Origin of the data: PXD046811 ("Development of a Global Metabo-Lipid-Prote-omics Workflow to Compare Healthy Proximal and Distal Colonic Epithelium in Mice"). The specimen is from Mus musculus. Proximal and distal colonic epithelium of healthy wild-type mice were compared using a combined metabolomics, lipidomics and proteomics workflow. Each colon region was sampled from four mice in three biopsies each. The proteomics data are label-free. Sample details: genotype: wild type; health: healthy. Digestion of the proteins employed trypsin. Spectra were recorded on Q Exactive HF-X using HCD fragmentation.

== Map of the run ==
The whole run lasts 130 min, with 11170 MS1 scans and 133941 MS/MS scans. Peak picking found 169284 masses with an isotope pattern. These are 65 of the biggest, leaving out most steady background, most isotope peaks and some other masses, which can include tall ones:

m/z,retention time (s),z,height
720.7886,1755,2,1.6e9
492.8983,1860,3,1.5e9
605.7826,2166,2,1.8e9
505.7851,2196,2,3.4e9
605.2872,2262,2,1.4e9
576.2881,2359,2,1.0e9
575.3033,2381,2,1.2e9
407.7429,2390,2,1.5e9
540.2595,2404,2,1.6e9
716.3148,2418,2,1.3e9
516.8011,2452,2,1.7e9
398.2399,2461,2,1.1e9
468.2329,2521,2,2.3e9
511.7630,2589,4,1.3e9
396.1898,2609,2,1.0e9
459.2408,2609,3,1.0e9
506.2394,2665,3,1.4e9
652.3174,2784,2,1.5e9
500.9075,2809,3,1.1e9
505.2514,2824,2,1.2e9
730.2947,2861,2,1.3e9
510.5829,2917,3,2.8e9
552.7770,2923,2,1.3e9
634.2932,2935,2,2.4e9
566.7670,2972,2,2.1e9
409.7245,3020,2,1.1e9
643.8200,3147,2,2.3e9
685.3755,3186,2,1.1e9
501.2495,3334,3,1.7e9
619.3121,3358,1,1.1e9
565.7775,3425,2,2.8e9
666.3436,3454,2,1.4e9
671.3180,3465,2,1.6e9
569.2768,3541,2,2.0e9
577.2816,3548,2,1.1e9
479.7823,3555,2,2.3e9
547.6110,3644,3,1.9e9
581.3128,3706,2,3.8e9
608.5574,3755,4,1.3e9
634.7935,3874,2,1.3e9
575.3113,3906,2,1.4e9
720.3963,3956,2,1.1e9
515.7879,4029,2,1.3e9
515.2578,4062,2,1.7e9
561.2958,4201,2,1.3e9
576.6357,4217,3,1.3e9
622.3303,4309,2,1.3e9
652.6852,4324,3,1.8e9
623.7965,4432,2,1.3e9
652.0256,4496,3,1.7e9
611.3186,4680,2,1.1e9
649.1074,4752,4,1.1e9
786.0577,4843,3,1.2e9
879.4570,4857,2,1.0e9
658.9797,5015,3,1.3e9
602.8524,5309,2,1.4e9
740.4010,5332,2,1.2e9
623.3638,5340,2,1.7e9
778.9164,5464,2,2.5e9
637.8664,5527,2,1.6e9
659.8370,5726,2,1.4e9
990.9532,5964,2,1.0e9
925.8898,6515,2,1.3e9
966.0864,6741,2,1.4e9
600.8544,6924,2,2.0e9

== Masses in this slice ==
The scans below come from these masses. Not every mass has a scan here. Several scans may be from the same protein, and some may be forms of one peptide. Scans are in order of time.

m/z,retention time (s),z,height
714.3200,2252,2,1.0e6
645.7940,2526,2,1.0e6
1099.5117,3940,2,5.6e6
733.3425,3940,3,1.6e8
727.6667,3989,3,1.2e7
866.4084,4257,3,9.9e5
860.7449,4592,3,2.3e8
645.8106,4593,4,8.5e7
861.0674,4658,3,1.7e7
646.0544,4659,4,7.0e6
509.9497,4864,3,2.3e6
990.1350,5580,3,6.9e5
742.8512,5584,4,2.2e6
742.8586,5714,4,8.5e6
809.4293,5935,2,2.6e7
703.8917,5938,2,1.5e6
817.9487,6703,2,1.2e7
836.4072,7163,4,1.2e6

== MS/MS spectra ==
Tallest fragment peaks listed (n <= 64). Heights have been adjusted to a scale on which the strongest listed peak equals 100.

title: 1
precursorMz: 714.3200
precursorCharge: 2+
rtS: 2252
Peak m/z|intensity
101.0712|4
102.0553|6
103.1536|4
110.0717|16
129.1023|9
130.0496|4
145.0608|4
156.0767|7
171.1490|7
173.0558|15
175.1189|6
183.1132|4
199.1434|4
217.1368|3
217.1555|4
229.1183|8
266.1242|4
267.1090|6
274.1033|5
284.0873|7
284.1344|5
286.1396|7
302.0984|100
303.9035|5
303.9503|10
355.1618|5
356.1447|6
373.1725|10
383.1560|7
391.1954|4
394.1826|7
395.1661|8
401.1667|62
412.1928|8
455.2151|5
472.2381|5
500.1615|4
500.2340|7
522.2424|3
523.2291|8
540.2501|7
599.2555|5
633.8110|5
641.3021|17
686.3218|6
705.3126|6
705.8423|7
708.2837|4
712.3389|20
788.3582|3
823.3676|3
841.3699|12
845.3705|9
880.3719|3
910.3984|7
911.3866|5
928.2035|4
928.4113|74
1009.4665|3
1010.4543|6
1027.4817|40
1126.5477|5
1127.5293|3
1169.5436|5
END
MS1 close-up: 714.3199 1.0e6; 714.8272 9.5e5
Candidate peptides:
* DGEVVSEATQQQH, probability 0.99
From: Desmin (Des, P31001)
Ions assigned:
Q immonium	101.07
E immonium	102.06
H immonium	110.07
a2	145.06
y1	156.08
VV-CO internal	171.15
b2	173.06
VV internal	199.14
EV internal	229.12
y2-H2O	266.12
y2-NH3	267.11
a3	274.10
b3-H2O	284.09
y2	284.13
GEV internal	286.14
b3	302.10
a4	373.17
b4-H2O	383.16
y3-H2O	394.18
y3-NH3	395.17
b4	401.17
y3	412.19
a5	472.24
b5	500.23
y4-H2O	522.24
y4-NH3	523.23
y4	540.25
y5	641.30
precursor-H2O^2	705.31
y6	712.34
y7-H2O	823.37
y7	841.37
y8-H2O	910.40
y8-NH3	911.39
y8	928.41
y9-H2O	1009.47
y9-NH3	1010.45
y9	1027.48
y10	1126.55

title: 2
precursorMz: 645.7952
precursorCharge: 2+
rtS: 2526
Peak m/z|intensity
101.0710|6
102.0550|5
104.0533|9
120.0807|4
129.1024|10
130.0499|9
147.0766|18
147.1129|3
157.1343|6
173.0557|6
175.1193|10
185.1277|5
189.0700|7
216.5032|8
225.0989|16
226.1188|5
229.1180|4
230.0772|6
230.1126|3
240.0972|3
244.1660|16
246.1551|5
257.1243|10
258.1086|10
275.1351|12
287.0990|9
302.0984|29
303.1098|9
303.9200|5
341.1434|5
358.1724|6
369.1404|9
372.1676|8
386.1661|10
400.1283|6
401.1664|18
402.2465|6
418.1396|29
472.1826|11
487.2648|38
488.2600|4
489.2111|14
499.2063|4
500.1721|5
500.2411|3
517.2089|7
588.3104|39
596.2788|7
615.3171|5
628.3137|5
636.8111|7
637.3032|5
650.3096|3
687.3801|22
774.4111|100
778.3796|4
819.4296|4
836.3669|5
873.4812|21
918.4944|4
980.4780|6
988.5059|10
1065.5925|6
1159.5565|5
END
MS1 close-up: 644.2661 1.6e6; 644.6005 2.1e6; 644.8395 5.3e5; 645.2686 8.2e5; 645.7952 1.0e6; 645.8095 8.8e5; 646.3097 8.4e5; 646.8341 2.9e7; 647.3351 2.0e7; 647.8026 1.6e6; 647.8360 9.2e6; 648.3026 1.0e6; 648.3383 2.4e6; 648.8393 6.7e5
Compared with scan 1, the neutral mass is about 137.05 Da lighter. The peaks in common include scan 1's b2, b3 and b4. Shifted by that mass: scan 1's y3 to 275.14 (y2 here).
Candidate peptides:
* DGEVVSEATQQQ, probability 0.99
From: Desmin (Des, P31001)
Ions assigned:
Q immonium	101.07
E immonium	102.06
y1-NH3	130.05
y1	147.08
b2	173.06
y2-H2O	257.12
y2-NH3	258.11
y2	275.14
b3	302.10
y3-NH3	386.17
b4	401.17

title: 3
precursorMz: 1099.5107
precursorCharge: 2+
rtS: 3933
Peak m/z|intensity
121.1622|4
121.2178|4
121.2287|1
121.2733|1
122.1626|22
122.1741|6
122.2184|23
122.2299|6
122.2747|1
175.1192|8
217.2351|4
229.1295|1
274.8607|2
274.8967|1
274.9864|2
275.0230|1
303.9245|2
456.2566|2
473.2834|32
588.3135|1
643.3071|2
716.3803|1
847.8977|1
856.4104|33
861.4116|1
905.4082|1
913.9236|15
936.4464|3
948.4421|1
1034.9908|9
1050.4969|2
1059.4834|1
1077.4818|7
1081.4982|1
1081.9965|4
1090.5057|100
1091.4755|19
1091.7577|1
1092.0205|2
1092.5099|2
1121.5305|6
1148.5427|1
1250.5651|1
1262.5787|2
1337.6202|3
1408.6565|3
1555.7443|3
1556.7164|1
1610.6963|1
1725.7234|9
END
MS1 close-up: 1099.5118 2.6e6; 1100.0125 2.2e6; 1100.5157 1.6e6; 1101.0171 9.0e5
Candidate peptides:
* ELEDRFASEANGYQDNIAR, probability 0.99
From: Desmin (Des, P31001)
Ions assigned:
y1	175.12
y2-NH3	229.13
y4-NH3	456.26
y4	473.28
y5	588.31
b5	643.31
y6	716.38
y15-NH3^2	847.90
y15^2	856.41
b7	861.41
y16-NH3^2	905.41
y16^2	913.92
y8	936.45
b8	948.44
y18^2	1034.99
y9	1050.50
b9-H2O	1059.48
b9	1077.48
precursor-H2O^2	1090.51
y10	1121.53
b10	1148.54
y11	1250.57
b11	1262.58
y12	1337.62
y13	1408.66
y14	1555.74
b14	1610.70
b15	1725.72

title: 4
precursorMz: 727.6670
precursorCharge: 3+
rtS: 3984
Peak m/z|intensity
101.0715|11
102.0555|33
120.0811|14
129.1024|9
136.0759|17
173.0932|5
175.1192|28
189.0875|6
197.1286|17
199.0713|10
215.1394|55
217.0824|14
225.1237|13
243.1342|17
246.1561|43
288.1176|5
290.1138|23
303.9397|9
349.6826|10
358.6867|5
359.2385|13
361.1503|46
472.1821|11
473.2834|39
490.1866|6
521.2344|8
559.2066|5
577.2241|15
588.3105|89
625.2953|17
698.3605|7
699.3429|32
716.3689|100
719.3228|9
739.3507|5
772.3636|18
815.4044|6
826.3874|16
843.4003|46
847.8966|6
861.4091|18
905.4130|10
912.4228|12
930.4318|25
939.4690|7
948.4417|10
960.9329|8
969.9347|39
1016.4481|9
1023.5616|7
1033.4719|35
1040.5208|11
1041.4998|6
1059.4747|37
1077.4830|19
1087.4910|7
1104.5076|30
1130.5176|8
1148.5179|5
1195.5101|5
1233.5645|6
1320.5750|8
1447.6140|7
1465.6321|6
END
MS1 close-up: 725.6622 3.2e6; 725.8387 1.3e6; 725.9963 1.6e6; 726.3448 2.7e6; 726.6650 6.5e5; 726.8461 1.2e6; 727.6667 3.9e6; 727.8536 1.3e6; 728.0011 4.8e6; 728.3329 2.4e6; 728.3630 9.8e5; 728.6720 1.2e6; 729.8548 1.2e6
Relative to scan 3, the neutral mass is about 17.03 Da lighter. Shared peaks include scan 3's b7, b8, b9, b10, y1, y4, y5 and y6. Moved by the same mass, divided by the ion's charge: scan 3's y9 to 1033.47, y10 to 1104.51, y12 to 1320.58, y15^2 to 847.90, y16^2 to 905.41.
Candidate peptides:
* ELEDRFASEAN[Ammonia-loss]GYQDNIAR, probability 0.70
From: Desmin (Des, P31001), if the peptide is right
Ions assigned:
Q immonium	101.07
a1	102.06
F immonium	120.08
Y immonium	136.08
y1	175.12
SE-CO internal	189.09
SE-H2O internal	199.07
a2	215.14
SE internal	217.08
b2-H2O	225.12
b2	243.13
y2	246.16
ASE internal	288.12
y6-H2O^2	349.68
y6^2	358.69
y3	359.24
y4	473.28
y5	588.31
b5-H2O	625.30
y6-H2O	698.36
y6-NH3	699.34
y6	716.37
b6-H2O	772.36
b7-H2O	843.40
y15^2	847.90
b7	861.41
y16^2	905.41
b8-H2O	930.43
b8	948.44
y17-H2O^2	960.93
y17^2	969.93
y9-NH3	1016.45
y9	1033.47
b9-H2O	1059.47
b9	1077.48
y10-NH3	1087.49
y10	1104.51
b10-H2O	1130.52
b10	1148.52
y12	1320.58
b13-H2O	1447.61
b13	1465.63

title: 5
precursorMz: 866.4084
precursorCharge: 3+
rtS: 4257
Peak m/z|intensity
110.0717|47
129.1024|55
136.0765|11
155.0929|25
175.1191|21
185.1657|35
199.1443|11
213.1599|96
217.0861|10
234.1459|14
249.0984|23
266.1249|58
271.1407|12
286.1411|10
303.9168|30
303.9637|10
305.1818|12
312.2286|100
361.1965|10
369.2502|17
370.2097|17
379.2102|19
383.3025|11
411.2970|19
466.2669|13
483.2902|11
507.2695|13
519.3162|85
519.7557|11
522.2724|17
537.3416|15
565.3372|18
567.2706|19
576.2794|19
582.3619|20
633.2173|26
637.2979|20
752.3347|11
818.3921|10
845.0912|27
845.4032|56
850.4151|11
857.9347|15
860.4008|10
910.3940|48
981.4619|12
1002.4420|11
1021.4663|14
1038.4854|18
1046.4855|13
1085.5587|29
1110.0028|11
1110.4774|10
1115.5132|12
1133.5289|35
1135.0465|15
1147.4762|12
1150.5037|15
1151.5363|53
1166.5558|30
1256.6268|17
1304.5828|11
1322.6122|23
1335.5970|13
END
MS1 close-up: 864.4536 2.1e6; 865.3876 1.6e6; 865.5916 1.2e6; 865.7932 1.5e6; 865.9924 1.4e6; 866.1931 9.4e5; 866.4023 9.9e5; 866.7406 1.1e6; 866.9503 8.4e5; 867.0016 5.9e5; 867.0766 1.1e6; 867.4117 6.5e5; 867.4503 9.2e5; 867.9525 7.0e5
Candidate peptides:
* HQIQSYTC[Carbamidomethyl]EIDALKGTN[Deamidated]DSLM[Oxidation]R, probability 0.98
From: Desmin (Des, P31001)
Ions assigned:
H immonium	110.07
Y immonium	136.08
y1	175.12
b2-NH3	249.10
b2	266.12
b3-H2O	361.20
QIQ internal	370.21
b3	379.21
b4	507.27
y9^2	519.76
y4	522.27
y10^2	576.28
y5	637.30
y6	752.33
precursor-H2O^3	860.40
y8	910.39
y17^2	1002.44
y9-NH3	1021.47
y9	1038.49
y19^2	1110.00
b9	1147.48
y20^2	1166.56

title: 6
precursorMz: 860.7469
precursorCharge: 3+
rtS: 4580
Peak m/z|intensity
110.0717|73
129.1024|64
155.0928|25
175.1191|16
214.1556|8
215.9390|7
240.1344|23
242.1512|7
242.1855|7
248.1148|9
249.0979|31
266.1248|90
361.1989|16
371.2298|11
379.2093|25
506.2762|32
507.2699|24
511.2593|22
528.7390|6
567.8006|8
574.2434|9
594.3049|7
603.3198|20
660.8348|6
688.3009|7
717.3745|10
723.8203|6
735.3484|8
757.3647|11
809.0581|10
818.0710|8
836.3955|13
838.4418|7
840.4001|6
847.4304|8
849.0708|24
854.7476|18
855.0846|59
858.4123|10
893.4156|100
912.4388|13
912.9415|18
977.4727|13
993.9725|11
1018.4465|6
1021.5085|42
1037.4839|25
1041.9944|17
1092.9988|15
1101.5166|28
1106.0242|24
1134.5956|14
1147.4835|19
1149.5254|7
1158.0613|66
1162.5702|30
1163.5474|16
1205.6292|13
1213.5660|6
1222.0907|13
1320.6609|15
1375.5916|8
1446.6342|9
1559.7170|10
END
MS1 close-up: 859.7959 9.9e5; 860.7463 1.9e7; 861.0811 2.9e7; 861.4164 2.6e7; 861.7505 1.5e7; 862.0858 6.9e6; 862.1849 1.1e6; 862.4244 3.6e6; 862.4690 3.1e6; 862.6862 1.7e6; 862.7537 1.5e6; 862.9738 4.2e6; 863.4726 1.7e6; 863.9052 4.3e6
Relative to scan 5, this peptide measures about 16.98 Da lighter. The peaks in common include scan 5's b2, b3, b4, b9 and y1. Moved by the same mass, divided by the ion's charge: scan 5's y6 to 735.35, y8 to 893.42, y9 to 1021.51, y9^2 to 511.26, y10^2 to 567.80.
Candidate peptides:
* HQIQSYTC[Carbamidomethyl]EIDALKGTNDSLMR, probability 0.99
From: Desmin (Des, P31001)
Ions assigned:
H immonium	110.07
y1	175.12
QI-CO internal	214.16
QI internal	242.15
LK internal	242.19
b2-H2O	248.11
b2-NH3	249.10
b2	266.12
b3-H2O	361.20
b3	379.21
y4	506.28
b4	507.27
y9^2	511.26
y10^2	567.80
b9^2	574.24
b5	594.30
y11^2	603.32
y12^2	660.83
b11^2	688.30
y13^2	717.37
b12^2	723.82
y6	735.35
b6	757.36
y7	836.40
b7-H2O	840.40
precursor-H2O^3	854.75
b7	858.41
y8	893.42
y16^2	912.44
y16^2 M+1	912.94
y17^2	993.97
b8	1018.45
y9	1021.51
y18^2	1037.48
y19-NH3^2	1093.00
y19^2	1101.52
y10	1134.60
b9	1147.48
y20^2	1158.06
y11	1205.63
y21-NH3^2	1213.57
y21^2	1222.09
y12	1320.66
b11	1375.59
b12	1446.63
b13	1559.72

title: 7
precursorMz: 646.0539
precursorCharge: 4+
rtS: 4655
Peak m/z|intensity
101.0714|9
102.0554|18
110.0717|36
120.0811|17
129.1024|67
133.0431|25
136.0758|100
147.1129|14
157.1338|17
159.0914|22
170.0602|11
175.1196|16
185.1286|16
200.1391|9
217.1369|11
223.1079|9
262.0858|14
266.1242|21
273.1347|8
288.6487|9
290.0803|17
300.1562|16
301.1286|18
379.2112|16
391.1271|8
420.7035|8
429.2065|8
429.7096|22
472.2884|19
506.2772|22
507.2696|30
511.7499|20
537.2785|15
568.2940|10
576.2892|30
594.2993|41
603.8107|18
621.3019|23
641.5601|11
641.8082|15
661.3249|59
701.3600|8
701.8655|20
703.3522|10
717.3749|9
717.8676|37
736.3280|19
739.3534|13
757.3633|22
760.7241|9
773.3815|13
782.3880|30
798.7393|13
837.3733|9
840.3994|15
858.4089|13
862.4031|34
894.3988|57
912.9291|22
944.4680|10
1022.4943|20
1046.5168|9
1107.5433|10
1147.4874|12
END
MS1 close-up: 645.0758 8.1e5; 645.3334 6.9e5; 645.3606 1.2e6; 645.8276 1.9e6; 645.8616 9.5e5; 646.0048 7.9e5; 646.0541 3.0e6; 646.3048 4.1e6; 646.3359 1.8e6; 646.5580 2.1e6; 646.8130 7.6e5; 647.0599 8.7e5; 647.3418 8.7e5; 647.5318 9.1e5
Against scan 6, this peptide measures about 0.97 Da heavier. Shared peaks include that scan's b3, b4, b5, b6, b7, b9, y1 and y4. Moved by the same mass, divided by the ion's charge: that scan's y6 to 736.33, y7 to 837.37, y8 to 894.40, y9 to 1022.49, y9^2 to 511.75.
Candidate peptides:
* HQIQSYTC[Carbamidomethyl]EIDALKGTN[Deamidated]DSLMR, probability 0.99
From: Desmin (Des, P31001)
Ions assigned:
Q immonium	101.07
E immonium	102.06
H immonium	110.07
C(cam) immonium	133.04
Y immonium	136.08
AL-CO internal	157.13
y1	175.12
AL internal	185.13
TC[Carbamidomethyl] internal	262.09
b2	266.12
b5-H2O^2	288.65
C[Carbamidomethyl]E internal	290.08
IDA internal	300.16
b3	379.21
TC[Carbamidomethyl]E internal	391.13
b7-H2O^2	420.70
b7^2	429.71
y4	506.28
b4	507.27
y9^2	511.75
y10^2	568.29
b5-H2O	576.29
b5	594.30
y11^2	603.81
y5	621.30
precursor-H2O^4	641.56
precursor-H2O^4 M+1	641.81
y12^2	661.32
y13^2	717.87
y6	736.33
b6-H2O	739.35
b6	757.36
y14-H2O^2	773.38
y14^2	782.39
y7	837.37
b7-H2O	840.40
b7	858.41
y15^2	862.40
y8	894.40
y16^2	912.93
y9	1022.49
b9	1147.49

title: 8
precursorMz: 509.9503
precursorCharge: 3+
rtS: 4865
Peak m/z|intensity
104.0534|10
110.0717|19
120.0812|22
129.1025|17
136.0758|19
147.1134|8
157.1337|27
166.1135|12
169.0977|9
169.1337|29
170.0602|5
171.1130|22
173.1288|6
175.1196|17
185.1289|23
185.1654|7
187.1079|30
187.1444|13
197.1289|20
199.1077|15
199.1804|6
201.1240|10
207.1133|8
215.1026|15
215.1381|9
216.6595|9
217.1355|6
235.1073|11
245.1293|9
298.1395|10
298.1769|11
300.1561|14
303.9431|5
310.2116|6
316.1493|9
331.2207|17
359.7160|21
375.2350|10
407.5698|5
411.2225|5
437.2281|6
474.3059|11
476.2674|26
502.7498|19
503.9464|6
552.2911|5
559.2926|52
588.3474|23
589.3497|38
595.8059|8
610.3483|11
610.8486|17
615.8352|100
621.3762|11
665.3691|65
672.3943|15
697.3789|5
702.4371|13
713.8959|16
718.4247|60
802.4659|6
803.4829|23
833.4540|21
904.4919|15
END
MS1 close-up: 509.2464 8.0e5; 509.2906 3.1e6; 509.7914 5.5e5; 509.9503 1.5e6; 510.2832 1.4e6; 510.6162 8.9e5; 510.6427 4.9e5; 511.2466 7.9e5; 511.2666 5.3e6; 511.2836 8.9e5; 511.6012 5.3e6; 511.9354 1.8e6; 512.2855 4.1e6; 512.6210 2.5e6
Candidate peptides:
* TPVLLMLGQEDRR, probability 0.99
From: Acylamino-acid-releasing enzyme (Apeh, Q8R146)
Ions assigned:
M immonium	104.05
y2^2	166.11
a2	171.11
y1	175.12
b2	199.11
b3	298.18
PVL internal	310.21
y2	331.22
y7^2	437.23
y12^3	476.27
y8^2	502.75
precursor-H2O^3	503.95
y9^2	559.29
y10^2	615.84
y11^2	665.37
y12^2	713.90
Probable co-eluting peptide: IADPFVLSR (2+, m/z 509.29): b2 185.13, b3 300.16, y3 375.24, y4 474.31, y5 621.38, y6 718.42, y7 833.45, y8 904.49

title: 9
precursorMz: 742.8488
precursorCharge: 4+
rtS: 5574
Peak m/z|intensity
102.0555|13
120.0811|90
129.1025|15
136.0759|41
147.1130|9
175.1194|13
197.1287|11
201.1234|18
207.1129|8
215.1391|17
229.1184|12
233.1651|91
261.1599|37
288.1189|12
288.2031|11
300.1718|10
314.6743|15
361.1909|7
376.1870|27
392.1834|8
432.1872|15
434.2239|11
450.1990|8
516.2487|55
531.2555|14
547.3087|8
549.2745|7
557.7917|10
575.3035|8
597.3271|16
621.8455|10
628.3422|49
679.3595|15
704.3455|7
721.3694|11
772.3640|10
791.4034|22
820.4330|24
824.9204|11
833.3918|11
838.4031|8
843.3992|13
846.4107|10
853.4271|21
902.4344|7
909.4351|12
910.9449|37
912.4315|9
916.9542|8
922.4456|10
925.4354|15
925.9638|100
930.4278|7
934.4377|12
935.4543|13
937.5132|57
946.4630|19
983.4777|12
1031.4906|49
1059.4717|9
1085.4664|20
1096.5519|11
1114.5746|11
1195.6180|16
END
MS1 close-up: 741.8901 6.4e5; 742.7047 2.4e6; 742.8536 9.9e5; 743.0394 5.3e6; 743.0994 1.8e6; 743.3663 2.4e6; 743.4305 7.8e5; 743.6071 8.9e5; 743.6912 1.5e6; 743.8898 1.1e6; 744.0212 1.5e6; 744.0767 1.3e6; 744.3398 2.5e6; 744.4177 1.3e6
Candidate peptides:
* ELEDRFASEAN[Deamidated]GYQDNIARLEEEIR, probability 0.90
From: Desmin (Des, P31001)
Ions assigned:
a1	102.06
F immonium	120.08
Y immonium	136.08
y1	175.12
a2	215.14
ASE internal	288.12
y2	288.20
y10^2	621.85
y11^2	679.36
b6-H2O	772.36
y13^2	824.92
b7-H2O	843.40
y14^2	853.43
y15-NH3^2	902.43
y23^3	909.44
y15^2	910.94
b8-H2O	930.43
y16^2	946.46
b9-H2O	1059.47

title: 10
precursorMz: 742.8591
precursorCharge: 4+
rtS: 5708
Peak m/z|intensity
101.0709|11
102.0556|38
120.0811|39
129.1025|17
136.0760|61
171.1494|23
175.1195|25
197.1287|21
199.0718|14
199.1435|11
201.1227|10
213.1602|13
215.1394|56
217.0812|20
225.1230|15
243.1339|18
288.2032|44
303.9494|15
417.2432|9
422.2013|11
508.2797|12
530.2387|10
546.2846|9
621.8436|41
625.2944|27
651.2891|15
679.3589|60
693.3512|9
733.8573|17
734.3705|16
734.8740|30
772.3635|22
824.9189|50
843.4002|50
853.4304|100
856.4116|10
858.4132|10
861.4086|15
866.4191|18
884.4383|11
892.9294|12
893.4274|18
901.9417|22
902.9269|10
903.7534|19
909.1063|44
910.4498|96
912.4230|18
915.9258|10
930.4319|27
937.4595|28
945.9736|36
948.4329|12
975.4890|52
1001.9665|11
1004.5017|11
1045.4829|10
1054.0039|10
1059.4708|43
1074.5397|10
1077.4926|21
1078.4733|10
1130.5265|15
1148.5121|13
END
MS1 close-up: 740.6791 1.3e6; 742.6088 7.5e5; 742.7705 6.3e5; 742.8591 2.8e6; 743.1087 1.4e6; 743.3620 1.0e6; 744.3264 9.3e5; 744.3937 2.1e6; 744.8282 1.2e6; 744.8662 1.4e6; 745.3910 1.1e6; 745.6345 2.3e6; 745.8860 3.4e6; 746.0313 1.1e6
Candidate peptides:
* ELEDRFASEANGYQDNIARLEEEIR isolated at M+1, probability 0.99
From: Desmin (Des, P31001)
Ions assigned:
Q immonium	101.07
a1	102.06
F immonium	120.08
Y immonium	136.08
y1	175.12
SE-H2O internal	199.07
a2	215.14
SE internal	217.08
b2-H2O	225.12
b2	243.13
y2	288.20
y3	417.24
b7-H2O^2	422.20
y8^2	508.28
b9-H2O^2	530.24
y4	546.28
y10^2	621.84
b5-H2O	625.29
b12-H2O^2	651.29
y11^2	679.36
y12-H2O^2	734.37
y12-NH3^2	734.87
b6-H2O	772.36
y13^2	824.92
b7-H2O	843.40
y14^2	853.43
b7	861.41
y15-NH3^2	901.94
y23^3	909.11
y15^2	910.45
b8-H2O	930.43
y16-NH3^2	937.46
y16^2	945.97
b8	948.43
y17-NH3^2	1001.97
y18-NH3^2	1045.48
y18^2	1054.00
b9-H2O	1059.47
b9	1077.49
b10-H2O	1130.53
b10	1148.51

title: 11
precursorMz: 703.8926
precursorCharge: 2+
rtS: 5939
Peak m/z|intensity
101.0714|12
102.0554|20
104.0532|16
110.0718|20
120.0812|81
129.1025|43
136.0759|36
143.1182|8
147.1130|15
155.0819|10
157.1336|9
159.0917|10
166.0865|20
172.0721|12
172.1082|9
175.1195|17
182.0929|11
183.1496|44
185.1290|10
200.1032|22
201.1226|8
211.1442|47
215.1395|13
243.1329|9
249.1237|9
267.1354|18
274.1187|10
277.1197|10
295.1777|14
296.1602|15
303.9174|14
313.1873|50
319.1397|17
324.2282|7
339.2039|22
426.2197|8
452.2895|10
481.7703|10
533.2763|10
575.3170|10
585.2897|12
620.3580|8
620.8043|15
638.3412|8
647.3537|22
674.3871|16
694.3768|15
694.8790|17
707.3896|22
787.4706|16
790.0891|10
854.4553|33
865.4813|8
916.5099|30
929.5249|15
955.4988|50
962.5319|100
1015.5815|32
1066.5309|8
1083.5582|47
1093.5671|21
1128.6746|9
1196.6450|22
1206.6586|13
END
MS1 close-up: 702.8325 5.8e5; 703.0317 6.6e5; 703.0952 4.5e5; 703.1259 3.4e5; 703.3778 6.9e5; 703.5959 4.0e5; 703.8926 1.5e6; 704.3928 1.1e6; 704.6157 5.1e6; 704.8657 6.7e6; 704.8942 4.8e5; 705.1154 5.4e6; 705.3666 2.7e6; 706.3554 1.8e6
Candidate peptides:
* LPIQTFSALNFR, probability 0.99
From: Desmin (Des, P31001)
Ions assigned:
Q immonium	101.07
F immonium	120.08
y1	175.12
a2	183.15
b2	211.14
b3	324.23
PIQ internal	339.20
b4	452.29
y9-H2O^2	533.28
y5	620.36
y11-H2O^2	638.34
y11^2	647.35
precursor-H2O^2	694.88
y6	707.39
y7	854.46
y8	955.50
y9-NH3	1066.53
y9	1083.56
y10	1196.65

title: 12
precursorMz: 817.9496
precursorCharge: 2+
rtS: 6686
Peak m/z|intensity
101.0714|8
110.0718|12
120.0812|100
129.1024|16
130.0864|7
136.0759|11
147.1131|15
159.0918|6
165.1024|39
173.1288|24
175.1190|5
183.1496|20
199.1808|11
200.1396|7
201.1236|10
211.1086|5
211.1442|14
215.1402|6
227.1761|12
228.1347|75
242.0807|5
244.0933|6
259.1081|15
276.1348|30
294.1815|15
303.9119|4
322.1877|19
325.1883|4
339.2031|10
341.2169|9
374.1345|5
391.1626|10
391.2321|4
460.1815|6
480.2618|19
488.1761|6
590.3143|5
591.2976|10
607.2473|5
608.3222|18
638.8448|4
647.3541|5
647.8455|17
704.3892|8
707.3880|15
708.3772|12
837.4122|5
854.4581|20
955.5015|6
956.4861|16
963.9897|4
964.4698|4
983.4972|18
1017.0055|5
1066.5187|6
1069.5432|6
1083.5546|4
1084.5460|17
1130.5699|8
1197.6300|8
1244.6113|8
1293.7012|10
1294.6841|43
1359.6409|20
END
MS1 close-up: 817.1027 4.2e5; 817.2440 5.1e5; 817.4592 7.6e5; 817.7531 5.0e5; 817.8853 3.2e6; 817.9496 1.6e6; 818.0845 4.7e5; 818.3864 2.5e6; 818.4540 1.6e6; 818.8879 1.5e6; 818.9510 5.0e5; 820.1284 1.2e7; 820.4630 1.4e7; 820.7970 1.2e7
Compared with scan 11, this peptide measures about 228.11 Da heavier. The peaks in common include that scan's y1, y6, y7 and y8.
Candidate peptides:
* INLPIQ[Deamidated]TFSALNFR, probability 0.55
* INLPIQTFSALN[Deamidated]FR, probability 0.10
Too few site-determining ions to place the modification firmly.
From: Desmin (Des, P31001), if the peptide is right
Ions assigned under the best match:
F immonium	120.08
y1	175.12
LP-CO internal	183.15
a2	200.14
b2-NH3	211.11
LP internal	211.14
b2	228.13
y2	322.19
NLP internal	325.19
b3	341.22
y10-H2O^2	590.31
y11-H2O^2	638.84
y11^2	647.85
y12^2	704.39
y6	707.39
y7	854.46
y8	955.50
y9	1084.55
y10	1197.63
y11	1294.68

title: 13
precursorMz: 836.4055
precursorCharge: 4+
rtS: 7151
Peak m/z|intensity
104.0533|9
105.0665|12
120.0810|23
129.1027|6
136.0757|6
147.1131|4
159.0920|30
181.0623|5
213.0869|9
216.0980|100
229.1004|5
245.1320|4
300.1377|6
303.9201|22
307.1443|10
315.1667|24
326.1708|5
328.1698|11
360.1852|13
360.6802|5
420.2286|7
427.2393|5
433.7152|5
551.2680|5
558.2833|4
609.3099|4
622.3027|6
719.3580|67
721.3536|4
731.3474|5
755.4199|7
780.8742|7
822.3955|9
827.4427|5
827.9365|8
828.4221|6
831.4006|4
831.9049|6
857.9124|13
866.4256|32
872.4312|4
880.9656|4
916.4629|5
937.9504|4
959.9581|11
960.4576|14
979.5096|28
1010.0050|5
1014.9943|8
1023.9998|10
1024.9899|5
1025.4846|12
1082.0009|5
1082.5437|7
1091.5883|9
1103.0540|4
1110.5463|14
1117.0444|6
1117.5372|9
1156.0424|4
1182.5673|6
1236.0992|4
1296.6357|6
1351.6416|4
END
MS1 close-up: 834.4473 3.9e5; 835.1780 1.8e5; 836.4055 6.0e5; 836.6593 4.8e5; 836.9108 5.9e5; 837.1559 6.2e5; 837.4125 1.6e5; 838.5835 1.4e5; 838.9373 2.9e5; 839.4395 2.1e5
Candidate peptides:
* SQVPMVVMPHGGPHSSFVTAWMLFPAMLC[Carbamidomethyl]K, probability 0.99
From: Acylamino-acid-releasing enzyme (Apeh, Q8R146)
Ions assigned:
M immonium	104.05
F immonium	120.08
y1-H2O	129.10
y1	147.11
W immonium	159.09
b2	216.10
PM internal	229.10
ML internal	245.13
PAM internal	300.14
y2	307.14
b3	315.17
VPM internal	328.17
y6^2	360.19
y3	420.23
VPMV internal	427.24
y7^2	433.72
y4	551.27
y5	622.30
y6	719.36
precursor-H2O^4	831.90
y7	866.43
b8	872.43
b18^2	937.95
y8	979.51
b20-H2O^2	1014.99
b20^2	1024.00
y19-NH3^2	1082.00
y9	1110.55
b21^2	1117.04
b21^2 M+1	1117.54
b22^2	1182.57
y22^2	1236.10
y10	1296.64

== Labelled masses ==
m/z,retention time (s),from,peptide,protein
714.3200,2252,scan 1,DGEVVSEATQQQH,Des
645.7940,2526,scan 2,DGEVVSEATQQQ,Des
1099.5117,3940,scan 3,ELEDRFASEANGYQDNIAR,Des
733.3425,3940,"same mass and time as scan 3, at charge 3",ELEDRFASEANGYQDNIAR,Des
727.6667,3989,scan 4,ELEDRFASEAN[Ammonia-loss]GYQDNIAR (uncertain),"Des, if the peptide is right"
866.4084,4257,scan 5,HQIQSYTC[Carbamidomethyl]EIDALKGTN[Deamidated]DSLM[Oxidation]R,Des
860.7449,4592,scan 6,HQIQSYTC[Carbamidomethyl]EIDALKGTNDSLMR,Des
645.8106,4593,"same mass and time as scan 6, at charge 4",HQIQSYTC[Carbamidomethyl]EIDALKGTNDSLMR,Des
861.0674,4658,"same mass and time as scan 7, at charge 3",HQIQSYTC[Carbamidomethyl]EIDALKGTN[Deamidated]DSLMR,Des
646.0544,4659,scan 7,HQIQSYTC[Carbamidomethyl]EIDALKGTN[Deamidated]DSLMR,Des
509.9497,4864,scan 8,TPVLLMLGQEDRR,Apeh
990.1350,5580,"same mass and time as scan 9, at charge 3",ELEDRFASEAN[Deamidated]GYQDNIARLEEEIR,Des
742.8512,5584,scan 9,ELEDRFASEAN[Deamidated]GYQDNIARLEEEIR,Des
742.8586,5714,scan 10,ELEDRFASEANGYQDNIARLEEEIR isolated at M+1,Des
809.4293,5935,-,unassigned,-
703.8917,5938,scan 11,LPIQTFSALNFR,Des
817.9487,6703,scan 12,INLPIQ[Deamidated]TFSALNFR (uncertain),"Des, if the peptide is right"
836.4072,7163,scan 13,SQVPMVVMPHGGPHSSFVTAWMLFPAMLC[Carbamidomethyl]K,Apeh

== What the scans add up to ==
- Scans 1, 2, 3, 5, 6, 7, 9, 10 and 11: 6 peptides of Desmin (Des, P31001). These scans cover residues 325-346, 350-374, 417-428 and 454-466 of its 469 residues. Scans 4 and 12 may belong here too.
- Scans 8 and 13: 2 peptides of Acylamino-acid-releasing enzyme (Apeh, Q8R146). These scans cover residues 498-527 and 665-677 of its 732 residues.